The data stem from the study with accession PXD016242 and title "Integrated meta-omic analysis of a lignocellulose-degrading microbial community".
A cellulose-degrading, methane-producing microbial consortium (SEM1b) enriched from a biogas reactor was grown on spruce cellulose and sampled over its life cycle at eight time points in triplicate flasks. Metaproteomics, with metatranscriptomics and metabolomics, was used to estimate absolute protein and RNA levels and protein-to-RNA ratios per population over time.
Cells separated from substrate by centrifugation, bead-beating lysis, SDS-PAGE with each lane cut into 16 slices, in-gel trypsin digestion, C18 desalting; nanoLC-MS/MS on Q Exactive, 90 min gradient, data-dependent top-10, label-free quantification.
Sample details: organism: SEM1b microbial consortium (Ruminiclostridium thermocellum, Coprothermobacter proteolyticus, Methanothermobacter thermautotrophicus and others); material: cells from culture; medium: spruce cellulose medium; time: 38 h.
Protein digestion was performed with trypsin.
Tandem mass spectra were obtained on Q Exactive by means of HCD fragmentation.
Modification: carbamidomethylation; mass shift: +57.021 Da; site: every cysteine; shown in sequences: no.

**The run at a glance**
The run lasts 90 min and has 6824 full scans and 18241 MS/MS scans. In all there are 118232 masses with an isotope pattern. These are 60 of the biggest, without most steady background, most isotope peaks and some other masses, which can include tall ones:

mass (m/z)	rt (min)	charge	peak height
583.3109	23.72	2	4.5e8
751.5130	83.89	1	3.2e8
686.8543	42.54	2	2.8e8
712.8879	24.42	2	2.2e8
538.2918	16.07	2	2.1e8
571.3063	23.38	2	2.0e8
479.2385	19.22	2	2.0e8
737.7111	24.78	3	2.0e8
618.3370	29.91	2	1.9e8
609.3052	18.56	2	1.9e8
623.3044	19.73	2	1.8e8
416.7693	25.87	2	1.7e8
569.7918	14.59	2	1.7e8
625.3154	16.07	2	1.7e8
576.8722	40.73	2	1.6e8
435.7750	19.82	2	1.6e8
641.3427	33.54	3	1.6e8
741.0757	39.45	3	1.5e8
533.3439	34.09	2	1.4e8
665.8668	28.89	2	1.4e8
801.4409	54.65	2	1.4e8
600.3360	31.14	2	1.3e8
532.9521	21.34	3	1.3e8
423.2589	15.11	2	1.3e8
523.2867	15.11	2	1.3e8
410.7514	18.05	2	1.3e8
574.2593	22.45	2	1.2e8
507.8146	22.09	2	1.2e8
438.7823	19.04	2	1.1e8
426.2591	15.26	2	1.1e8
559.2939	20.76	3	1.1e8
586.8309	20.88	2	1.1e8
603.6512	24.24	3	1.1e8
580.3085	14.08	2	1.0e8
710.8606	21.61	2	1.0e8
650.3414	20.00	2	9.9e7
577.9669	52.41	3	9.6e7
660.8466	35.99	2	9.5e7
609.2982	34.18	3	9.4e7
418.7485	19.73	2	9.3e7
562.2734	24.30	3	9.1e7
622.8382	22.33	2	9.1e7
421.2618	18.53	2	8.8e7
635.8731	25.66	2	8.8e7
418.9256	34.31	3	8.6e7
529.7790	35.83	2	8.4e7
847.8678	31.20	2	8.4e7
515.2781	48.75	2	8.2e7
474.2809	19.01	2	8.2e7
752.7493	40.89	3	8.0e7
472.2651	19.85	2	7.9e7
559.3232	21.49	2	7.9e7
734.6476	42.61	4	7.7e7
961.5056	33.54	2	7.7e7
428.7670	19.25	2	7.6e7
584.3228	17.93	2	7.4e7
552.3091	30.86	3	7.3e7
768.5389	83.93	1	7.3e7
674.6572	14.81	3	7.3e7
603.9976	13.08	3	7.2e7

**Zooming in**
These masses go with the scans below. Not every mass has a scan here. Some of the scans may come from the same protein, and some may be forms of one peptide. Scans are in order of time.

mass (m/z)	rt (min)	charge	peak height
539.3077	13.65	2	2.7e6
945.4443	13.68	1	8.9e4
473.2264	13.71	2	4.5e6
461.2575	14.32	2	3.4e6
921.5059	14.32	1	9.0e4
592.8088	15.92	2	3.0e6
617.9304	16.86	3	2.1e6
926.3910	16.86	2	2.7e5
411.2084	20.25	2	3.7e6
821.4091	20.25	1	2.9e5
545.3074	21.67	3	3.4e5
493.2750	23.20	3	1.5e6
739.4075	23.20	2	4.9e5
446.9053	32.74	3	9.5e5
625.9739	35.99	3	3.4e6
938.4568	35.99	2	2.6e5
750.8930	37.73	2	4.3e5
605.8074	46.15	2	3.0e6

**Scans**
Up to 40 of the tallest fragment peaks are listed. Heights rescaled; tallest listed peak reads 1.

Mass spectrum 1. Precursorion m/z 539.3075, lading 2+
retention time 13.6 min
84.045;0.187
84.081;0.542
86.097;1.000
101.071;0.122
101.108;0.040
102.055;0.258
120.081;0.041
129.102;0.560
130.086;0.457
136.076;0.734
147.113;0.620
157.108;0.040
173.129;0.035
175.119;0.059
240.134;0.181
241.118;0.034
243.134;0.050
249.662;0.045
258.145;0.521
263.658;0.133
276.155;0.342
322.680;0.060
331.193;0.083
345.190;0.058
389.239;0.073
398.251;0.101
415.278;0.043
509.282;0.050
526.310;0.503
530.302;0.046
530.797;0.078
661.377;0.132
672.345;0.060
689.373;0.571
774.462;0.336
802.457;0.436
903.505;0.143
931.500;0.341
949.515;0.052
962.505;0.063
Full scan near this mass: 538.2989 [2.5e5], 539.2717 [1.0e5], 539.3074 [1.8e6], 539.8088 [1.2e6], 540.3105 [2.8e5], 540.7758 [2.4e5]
Leading candidate: RLQQYIEK, 99%
Fragment annotation: 147.113 y1, 276.155 y2, 389.239 y3, 398.251 b3, 526.310 b4, 263.658 b4(2+), 689.373 b5, 345.190 b5(2+), 802.457 b6, 931.500 b7, 129.102 y1-H2O, 130.086 y1-NH3, 258.145 y2-H2O, 509.282 b4-NH3, 672.345 b5-NH3, 661.377 a5, 774.462 a6, 903.505 a7, 530.302 precursor-H2O(2+), 530.797 precursor-NH3(2+), 243.134 int. IE, 84.045 E-H2O immonium, 84.081 K-NH3 immonium, 86.097 L/I immonium, 101.071 Q immonium, 101.108 K immonium, 102.055 E immonium, 136.076 Y immonium

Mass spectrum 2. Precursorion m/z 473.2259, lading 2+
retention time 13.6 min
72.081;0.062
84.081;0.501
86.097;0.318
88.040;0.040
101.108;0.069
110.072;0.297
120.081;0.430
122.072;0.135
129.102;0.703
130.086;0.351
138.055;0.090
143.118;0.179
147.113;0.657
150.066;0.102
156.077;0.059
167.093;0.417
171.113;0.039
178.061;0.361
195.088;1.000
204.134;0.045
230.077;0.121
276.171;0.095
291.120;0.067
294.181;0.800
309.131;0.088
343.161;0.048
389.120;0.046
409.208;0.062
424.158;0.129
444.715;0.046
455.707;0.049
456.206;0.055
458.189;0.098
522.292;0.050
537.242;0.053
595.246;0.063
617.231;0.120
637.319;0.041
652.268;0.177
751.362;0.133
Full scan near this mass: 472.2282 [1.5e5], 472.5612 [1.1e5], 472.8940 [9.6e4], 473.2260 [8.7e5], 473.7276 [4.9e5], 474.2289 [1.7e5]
Leading candidate: GHNDLDFK, 99%
Fragment annotation: 147.113 y1, 294.181 y2, 409.208 y3, 522.292 y4, 637.319 y5, 751.362 y6, 444.715 y7(2+), 195.088 b2, 309.131 b3, 424.158 b4, 537.242 b5, 652.268 b6, 129.102 y1-H2O, 130.086 y1-NH3, 276.171 y2-H2O, 291.120 b3-H2O, 167.093 a2, 230.077 int. ND, 343.161 int. NDL, 458.189 int. NDLD, 84.081 K-NH3 immonium, 86.097 L/I immonium, 88.040 D immonium, 101.108 K immonium, 110.072 H immonium, 120.081 F immonium

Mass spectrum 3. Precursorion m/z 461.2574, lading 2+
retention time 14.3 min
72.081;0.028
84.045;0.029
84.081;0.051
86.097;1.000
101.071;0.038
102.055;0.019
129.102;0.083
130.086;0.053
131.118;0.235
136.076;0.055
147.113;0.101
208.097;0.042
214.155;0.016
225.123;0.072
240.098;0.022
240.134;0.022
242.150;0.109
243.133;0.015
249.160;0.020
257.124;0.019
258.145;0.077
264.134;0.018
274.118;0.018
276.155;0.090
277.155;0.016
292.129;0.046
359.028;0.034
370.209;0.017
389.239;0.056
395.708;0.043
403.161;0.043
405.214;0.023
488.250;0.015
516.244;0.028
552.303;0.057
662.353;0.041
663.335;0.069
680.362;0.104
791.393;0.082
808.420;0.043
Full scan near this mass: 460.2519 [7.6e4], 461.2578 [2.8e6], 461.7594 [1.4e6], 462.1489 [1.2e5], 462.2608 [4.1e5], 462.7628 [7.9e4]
Relative to scan 1, this peptide measures about 156.10 Da lighter. Recurring here: that scan's y1, y2 and y3. Shifted by that mass: that scan's b3 to 242.150 (b2 here), b4 to 370.209 (b3 here).
Leading candidate: LQQYIEK, 99%
Fragment annotation: 147.113 y1, 276.155 y2, 389.239 y3, 552.303 y4, 680.362 y5, 808.420 y6, 242.150 b2, 370.209 b3, 129.102 y1-H2O, 130.086 y1-NH3, 258.145 y2-H2O, 662.353 y5-H2O, 663.335 y5-NH3, 791.393 y6-NH3, 395.708 y6-H2O(2+), 225.123 b2-NH3, 516.244 b4-NH3, 214.155 a2, 243.133 int. IE, 249.160 int. YI-CO, 257.124 int. QQ, 264.134 int. QY-CO, 277.155 int. YI, 292.129 int. QY, 405.214 int. QYI, 84.045 E-H2O immonium, 84.081 K-NH3 immonium, 86.097 L/I immonium, 101.071 Q immonium, 102.055 E immonium, 136.076 Y immonium

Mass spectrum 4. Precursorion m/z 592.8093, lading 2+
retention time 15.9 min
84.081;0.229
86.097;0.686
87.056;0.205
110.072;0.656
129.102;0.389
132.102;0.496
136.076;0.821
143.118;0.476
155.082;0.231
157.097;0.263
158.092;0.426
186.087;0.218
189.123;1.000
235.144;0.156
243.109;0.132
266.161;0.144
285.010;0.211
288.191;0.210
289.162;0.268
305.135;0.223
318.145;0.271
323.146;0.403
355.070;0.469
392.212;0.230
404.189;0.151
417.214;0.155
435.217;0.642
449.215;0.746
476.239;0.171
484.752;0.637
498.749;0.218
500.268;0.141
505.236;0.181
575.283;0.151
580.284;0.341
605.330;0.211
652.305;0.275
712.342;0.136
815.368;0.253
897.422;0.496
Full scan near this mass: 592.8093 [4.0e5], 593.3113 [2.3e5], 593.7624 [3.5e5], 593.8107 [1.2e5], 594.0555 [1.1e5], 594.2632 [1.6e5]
Leading candidate: NAHKEPGYVGL, 99%
Fragment annotation: 132.102 y1, 189.123 y2, 288.191 y3, 605.330 y6, 500.268 y9(2+), 186.087 b2, 323.146 b3, 580.284 b5, 897.422 b8, 449.215 b8(2+), 498.749 b9(2+), 305.135 b3-H2O, 87.056 a1, 158.092 a2, 129.102 int. VG-CO, 155.082 int. PG, 157.097 int. VG, 266.161 int. HK, 318.145 int. PGY, 417.214 int. PGYV, 84.081 K-NH3 immonium, 86.097 L/I immonium, 110.072 H immonium, 136.076 Y immonium

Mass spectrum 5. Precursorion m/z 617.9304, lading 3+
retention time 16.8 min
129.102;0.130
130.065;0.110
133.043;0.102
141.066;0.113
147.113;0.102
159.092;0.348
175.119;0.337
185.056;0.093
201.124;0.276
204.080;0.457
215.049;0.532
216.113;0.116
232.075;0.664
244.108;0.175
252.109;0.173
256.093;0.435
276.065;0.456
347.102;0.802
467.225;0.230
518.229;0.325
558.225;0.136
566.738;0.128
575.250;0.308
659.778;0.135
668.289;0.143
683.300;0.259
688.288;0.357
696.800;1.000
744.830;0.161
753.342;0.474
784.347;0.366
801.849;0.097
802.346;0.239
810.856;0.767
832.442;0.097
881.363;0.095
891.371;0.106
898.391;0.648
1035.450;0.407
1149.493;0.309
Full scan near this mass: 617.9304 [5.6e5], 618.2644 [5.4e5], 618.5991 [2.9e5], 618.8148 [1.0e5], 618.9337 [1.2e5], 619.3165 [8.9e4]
Leading candidate: ACDIGWNHNTSEYER, 99%
Fragment annotation: 175.119 y1, 467.225 y3, 683.300 y5, 784.347 y6, 898.391 y7, 1035.450 y8, 518.229 y8(2+), 1149.493 y9, 575.250 y9(2+), 668.289 y10(2+), 696.800 y11(2+), 753.342 y12(2+), 810.856 y13(2+), 232.075 b2, 347.102 b3, 881.363 y7-NH3, 566.738 y9-NH3(2+), 659.778 y10-NH3(2+), 688.288 y11-NH3(2+), 744.830 y12-NH3(2+), 801.849 y13-H2O(2+), 802.346 y13-NH3(2+), 204.080 a2, 216.113 int. GW-CO, 244.108 int. GW, 252.109 int. NH, 276.065 int. CD, 133.043 C(cam) immonium, 159.092 W immonium

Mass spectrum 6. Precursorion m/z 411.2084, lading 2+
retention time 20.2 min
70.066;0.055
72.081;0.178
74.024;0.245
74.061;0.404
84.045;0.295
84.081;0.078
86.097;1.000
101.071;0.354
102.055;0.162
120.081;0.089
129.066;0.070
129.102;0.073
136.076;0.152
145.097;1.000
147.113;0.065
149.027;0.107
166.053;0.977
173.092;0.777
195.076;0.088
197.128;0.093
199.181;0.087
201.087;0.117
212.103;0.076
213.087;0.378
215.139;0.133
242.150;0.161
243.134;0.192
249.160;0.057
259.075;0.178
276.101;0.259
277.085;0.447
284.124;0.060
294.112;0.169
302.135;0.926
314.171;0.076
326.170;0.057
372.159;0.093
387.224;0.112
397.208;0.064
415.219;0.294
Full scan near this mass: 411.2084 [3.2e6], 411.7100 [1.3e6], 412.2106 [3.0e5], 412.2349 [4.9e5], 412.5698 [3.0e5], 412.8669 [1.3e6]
Leading candidate: TAEIIQM(+15.99), 99%
Fragment annotation: 166.053 y1, 294.112 y2, 173.092 b2, 302.135 b3, 415.219 b4, 276.101 y2-H2O, 277.085 y2-NH3, 284.124 b3-H2O, 397.208 b4-H2O, 74.061 a1, 145.097 a2, 387.224 a4, 201.087 int. AE, 215.139 int. EI-CO, 242.150 int. IQ, 243.134 int. EI, 314.171 int. AEI, 84.045 E-H2O immonium, 86.097 L/I immonium, 101.071 Q immonium, 102.055 E immonium

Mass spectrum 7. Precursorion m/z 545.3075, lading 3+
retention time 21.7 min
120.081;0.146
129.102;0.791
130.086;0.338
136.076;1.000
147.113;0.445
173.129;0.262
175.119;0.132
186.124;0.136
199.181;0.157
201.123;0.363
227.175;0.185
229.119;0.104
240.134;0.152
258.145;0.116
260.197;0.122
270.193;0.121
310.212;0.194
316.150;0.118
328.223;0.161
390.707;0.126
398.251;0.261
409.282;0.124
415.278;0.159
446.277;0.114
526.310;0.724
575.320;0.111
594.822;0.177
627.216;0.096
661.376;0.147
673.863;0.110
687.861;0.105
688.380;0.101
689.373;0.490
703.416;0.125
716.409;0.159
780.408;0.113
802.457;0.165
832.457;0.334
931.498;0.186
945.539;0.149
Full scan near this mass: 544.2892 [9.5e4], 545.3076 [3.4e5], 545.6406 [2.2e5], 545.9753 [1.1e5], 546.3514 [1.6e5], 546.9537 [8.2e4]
Against scan 1, this peptide measures about 556.30 Da heavier. Recurring here: that scan's b3, b4, b5, b6, b7 and y1. Shifted by that mass: that scan's y2 to 832.457 (y6 here), y3 to 945.539 (y7 here).
Leading candidate: RLQQYIEKEWIK, 99%
Fragment annotation: 147.113 y1, 260.197 y2, 446.277 y3, 575.320 y4, 703.416 y5, 832.457 y6, 945.539 y7, 270.193 b2, 398.251 b3, 526.310 b4, 689.373 b5, 802.457 b6, 931.498 b7, 594.822 b9(2+), 687.861 b10(2+), 129.102 y1-H2O, 130.086 y1-NH3, 673.863 y10-H2O(2+), 661.376 a5, 240.134 int. EK-H2O, 258.145 int. EK, 136.076 Y immonium

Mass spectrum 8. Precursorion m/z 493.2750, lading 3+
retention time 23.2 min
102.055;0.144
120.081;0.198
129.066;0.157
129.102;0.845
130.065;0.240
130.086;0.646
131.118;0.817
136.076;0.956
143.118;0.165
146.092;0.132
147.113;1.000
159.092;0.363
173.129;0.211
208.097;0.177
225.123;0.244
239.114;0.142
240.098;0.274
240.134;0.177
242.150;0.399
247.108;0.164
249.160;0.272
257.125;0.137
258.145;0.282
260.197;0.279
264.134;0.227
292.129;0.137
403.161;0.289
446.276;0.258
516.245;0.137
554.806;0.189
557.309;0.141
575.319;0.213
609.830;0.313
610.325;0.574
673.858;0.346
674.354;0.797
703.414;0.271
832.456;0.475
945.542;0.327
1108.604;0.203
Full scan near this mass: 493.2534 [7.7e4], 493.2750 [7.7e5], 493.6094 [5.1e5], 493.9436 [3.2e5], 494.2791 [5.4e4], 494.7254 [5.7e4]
Relative to scan 7, the neutral mass is about 156.10 Da lighter. The peaks in common include scan 7's y1, y2, y3, y4, y5, y6 and y7. Moved by the same mass: that scan's b3 to 242.150 (b2 here).
Leading candidate: LQQYIEKEWIK, 99%
Fragment annotation: 147.113 y1, 260.197 y2, 446.276 y3, 575.319 y4, 703.414 y5, 832.456 y6, 945.542 y7, 1108.604 y8, 554.806 y8(2+), 242.150 b2, 129.102 y1-H2O, 130.086 y1-NH3, 557.309 y4-H2O, 609.830 y9-H2O(2+), 610.325 y9-NH3(2+), 673.858 y10-H2O(2+), 674.354 y10-NH3(2+), 225.123 b2-NH3, 516.245 b4-NH3, 240.134 int. EK-H2O, 257.125 int. QQ, 258.145 int. EK, 264.134 int. QY-CO, 292.129 int. QY, 102.055 E immonium, 136.076 Y immonium, 159.092 W immonium

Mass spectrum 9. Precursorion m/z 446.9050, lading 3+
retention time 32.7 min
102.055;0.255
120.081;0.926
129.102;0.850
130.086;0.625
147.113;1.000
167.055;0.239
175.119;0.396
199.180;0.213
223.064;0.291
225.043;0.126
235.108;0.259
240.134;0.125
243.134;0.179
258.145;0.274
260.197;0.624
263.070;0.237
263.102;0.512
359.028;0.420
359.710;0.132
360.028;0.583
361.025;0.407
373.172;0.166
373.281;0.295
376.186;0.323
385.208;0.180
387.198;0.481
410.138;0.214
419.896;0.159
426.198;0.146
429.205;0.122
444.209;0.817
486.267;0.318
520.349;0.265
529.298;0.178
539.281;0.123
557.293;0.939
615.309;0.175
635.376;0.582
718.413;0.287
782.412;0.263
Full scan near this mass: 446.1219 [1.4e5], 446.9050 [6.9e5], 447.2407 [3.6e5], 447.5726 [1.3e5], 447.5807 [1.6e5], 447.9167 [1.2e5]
Leading candidate: KEDALM(+15.99)DFLLK, 99%
Fragment annotation: 147.113 y1, 260.197 y2, 373.281 y3, 520.349 y4, 635.376 y5, 782.412 y6, 258.145 b2, 373.172 b3, 444.209 b4, 557.293 b5, 129.102 y1-H2O, 130.086 y1-NH3, 718.413 y6-CH4SO, 240.134 b2-H2O, 426.198 b4-H2O, 539.281 b5-H2O, 529.298 a5, 235.108 int. DF-CO, 263.070 int. M(+15.99)D, 263.102 int. DF, 376.186 int. DFL, 410.138 int. M(+15.99)DF, 102.055 E immonium, 120.081 F immonium

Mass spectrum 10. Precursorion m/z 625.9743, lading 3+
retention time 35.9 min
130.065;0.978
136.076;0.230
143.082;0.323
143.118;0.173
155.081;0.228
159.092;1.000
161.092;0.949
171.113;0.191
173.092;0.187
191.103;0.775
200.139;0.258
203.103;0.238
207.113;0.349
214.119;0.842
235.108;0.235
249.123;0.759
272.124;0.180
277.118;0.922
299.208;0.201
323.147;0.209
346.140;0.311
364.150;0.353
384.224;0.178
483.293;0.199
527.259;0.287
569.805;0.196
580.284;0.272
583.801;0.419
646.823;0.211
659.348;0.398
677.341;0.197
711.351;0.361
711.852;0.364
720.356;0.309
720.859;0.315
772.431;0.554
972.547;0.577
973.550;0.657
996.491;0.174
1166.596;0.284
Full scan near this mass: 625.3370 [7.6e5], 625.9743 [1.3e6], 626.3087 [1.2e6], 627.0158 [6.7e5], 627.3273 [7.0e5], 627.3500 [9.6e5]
Leading candidate: NAHKEPGYVGLWSFEAA, 99%
Fragment annotation: 161.092 y2, 323.147 b3, 580.284 b5, 677.341 b6, 996.491 b9, 527.259 b10(2+), 1166.596 b11, 583.801 b11(2+), 720.356 b13(2+), 143.082 y2-H2O, 272.124 y3-H2O, 711.351 b13-H2O(2+), 346.140 int. SFE-H2O, 364.150 int. SFE, 136.076 Y immonium, 159.092 W immonium, 711.852 b13-H2O(2+) 13C, 720.859 b13(2+) 13C

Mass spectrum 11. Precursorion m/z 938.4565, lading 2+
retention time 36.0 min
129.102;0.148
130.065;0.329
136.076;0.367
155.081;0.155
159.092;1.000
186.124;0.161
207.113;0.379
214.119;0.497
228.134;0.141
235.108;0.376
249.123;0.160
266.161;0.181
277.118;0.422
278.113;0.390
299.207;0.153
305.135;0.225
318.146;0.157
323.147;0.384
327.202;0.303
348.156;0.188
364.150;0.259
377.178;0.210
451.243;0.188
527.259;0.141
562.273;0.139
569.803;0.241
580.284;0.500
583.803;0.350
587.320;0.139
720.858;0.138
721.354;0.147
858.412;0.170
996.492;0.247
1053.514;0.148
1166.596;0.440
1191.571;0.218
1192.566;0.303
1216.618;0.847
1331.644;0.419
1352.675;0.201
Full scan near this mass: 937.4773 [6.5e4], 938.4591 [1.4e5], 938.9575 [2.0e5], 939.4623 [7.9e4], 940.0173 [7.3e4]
The same neutral mass as scan 10, in a different charge state and at about the same time. The peaks in common include that scan's b3, b5, b9, b10(2+), b11 and b11(2+).
Leading candidate: NAHKEPGYVGLWSFEAA, 99%
Fragment annotation: 323.147 b3, 451.243 b4, 580.284 b5, 996.492 b9, 1053.514 b10, 527.259 b10(2+), 1166.596 b11, 583.803 b11(2+), 1352.675 b12, 858.412 b15(2+), 305.135 b3-H2O, 562.273 b5-H2O, 318.146 int. PGY, 348.156 int. FEA, 364.150 int. SFE, 587.320 int. PGYVGL, 136.076 Y immonium, 159.092 W immonium

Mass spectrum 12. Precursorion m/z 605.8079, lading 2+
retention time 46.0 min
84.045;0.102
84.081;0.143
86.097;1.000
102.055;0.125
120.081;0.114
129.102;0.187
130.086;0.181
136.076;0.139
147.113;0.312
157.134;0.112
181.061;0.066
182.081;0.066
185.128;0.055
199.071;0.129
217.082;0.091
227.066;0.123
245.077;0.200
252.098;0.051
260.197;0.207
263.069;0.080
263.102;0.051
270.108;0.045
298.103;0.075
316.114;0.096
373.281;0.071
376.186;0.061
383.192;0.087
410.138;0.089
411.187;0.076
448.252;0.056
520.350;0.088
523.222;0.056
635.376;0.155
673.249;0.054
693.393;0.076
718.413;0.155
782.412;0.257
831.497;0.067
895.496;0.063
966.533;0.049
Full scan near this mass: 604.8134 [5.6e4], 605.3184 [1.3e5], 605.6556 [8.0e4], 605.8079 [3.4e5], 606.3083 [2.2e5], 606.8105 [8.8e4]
Relative to scan 9, the neutral mass is about 128.09 Da lighter. The peaks in common include that scan's y1, y2, y3, y4, y5 and y6. Shifted by that mass: that scan's b3 to 245.077 (b2 here), b4 to 316.114 (b3 here).
Leading candidate: EDALM(+15.99)DFLLK, 99%
Fragment annotation: 147.113 y1, 260.197 y2, 373.281 y3, 520.350 y4, 635.376 y5, 782.412 y6, 895.496 y7, 448.252 y7(2+), 966.533 y8, 245.077 b2, 316.114 b3, 129.102 y1-H2O, 130.086 y1-NH3, 718.413 y6-CH4SO, 383.192 y6-NH3(2+), 831.497 y7-CH4SO, 227.066 b2-H2O, 298.103 b3-H2O, 411.187 b4-H2O, 673.249 b6-H2O, 102.055 a1, 217.082 a2, 157.134 int. AL-CO, 185.128 int. AL, 263.069 int. M(+15.99)D, 263.102 int. DF, 376.186 int. DFL, 410.138 int. M(+15.99)DF, 523.222 int. LM(+15.99)DF, 84.045 E-H2O immonium, 84.081 K-NH3 immonium, 86.097 L/I immonium, 120.081 F immonium

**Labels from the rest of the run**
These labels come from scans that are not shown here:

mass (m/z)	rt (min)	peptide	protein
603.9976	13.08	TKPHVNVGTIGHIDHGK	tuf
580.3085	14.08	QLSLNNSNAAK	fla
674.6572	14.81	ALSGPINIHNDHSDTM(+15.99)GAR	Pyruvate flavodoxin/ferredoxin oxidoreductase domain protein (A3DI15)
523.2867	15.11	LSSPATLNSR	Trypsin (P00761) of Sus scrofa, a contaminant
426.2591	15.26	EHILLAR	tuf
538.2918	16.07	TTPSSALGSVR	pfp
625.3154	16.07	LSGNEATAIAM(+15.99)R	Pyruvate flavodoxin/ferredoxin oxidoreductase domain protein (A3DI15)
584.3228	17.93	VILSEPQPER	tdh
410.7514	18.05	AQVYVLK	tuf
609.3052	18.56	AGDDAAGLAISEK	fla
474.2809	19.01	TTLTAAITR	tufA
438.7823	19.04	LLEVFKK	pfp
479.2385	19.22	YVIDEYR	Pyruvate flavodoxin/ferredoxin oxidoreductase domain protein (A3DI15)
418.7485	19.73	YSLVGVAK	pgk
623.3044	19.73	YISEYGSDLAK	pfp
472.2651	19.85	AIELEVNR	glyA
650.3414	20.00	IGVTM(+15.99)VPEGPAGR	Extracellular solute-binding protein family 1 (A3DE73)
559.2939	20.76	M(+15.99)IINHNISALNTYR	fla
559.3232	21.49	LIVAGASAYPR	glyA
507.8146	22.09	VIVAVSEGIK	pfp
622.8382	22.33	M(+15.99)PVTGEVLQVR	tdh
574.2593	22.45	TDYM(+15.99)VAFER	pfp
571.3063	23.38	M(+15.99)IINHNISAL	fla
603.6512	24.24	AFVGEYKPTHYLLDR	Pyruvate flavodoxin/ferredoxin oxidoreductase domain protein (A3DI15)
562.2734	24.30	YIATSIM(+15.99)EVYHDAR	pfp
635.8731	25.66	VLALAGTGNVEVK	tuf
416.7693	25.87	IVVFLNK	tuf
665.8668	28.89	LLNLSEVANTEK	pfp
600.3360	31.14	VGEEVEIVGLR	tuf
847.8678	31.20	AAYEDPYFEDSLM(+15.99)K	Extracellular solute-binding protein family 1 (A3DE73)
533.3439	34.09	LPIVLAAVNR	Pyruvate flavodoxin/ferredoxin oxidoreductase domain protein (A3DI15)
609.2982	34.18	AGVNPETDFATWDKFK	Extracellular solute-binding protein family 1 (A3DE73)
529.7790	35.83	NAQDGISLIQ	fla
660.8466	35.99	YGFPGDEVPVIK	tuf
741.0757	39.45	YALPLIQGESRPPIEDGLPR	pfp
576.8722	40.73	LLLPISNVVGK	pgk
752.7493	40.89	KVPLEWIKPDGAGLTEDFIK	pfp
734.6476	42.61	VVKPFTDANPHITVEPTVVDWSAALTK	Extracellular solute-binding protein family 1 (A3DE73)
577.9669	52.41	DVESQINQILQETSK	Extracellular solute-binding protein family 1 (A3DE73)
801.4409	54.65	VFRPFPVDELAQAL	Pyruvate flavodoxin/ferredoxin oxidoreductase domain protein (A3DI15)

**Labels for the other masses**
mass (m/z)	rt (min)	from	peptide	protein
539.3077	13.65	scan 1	RLQQYIEK	DUF1911 domain-containing protein (A3DEP9)
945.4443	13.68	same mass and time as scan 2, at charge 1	GHNDLDFK	DUF1911 domain-containing protein (A3DEP9)
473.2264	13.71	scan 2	GHNDLDFK	DUF1911 domain-containing protein (A3DEP9)
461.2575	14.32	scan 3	LQQYIEK	DUF1911 domain-containing protein (A3DEP9)
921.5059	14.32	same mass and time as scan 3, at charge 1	LQQYIEK	DUF1911 domain-containing protein (A3DEP9)
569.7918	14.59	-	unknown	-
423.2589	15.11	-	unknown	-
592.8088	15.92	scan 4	NAHKEPGYVGL	DUF1911 domain-containing protein (A3DEP9)
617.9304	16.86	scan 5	ACDIGWNHNTSEYER	DUF1911 domain-containing protein (A3DEP9)
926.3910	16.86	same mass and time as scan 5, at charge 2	ACDIGWNHNTSEYER	DUF1911 domain-containing protein (A3DEP9)
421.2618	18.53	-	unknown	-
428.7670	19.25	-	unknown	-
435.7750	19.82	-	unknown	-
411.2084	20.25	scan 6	TAEIIQM(+15.99)	DUF1911 domain-containing protein (A3DEP9)
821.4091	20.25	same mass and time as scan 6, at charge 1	TAEIIQM(+15.99)	DUF1911 domain-containing protein (A3DEP9)
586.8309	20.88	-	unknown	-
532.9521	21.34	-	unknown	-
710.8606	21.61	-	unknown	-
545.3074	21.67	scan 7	RLQQYIEKEWIK	DUF1911 domain-containing protein (A3DEP9)
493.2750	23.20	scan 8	LQQYIEKEWIK	DUF1911 domain-containing protein (A3DEP9)
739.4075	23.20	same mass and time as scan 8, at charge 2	LQQYIEKEWIK	DUF1911 domain-containing protein (A3DEP9)
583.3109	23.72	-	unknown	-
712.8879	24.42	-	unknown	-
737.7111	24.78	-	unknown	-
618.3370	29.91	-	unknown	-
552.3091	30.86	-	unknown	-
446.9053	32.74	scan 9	KEDALM(+15.99)DFLLK	DUF1911 domain-containing protein (A3DEP9)
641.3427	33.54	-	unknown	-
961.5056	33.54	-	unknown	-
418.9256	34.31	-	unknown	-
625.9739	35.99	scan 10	NAHKEPGYVGLWSFEAA	DUF1911 domain-containing protein (A3DEP9)
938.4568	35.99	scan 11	NAHKEPGYVGLWSFEAA	DUF1911 domain-containing protein (A3DEP9)
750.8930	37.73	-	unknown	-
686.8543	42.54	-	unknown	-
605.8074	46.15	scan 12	EDALM(+15.99)DFLLK	DUF1911 domain-containing protein (A3DEP9)
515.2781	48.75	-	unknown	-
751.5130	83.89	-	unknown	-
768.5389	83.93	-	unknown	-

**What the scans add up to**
- Scans 1, 2, 3, 4, 5, 6, 7, 8, 9, 10, 11 and 12: 11 peptides of DUF1911 domain-containing protein (Cthe_1196, A3DEP9, Acetivibrio thermocellus). These scans cover residues 132-157, 164-170 and 183-219 of its 412 residues.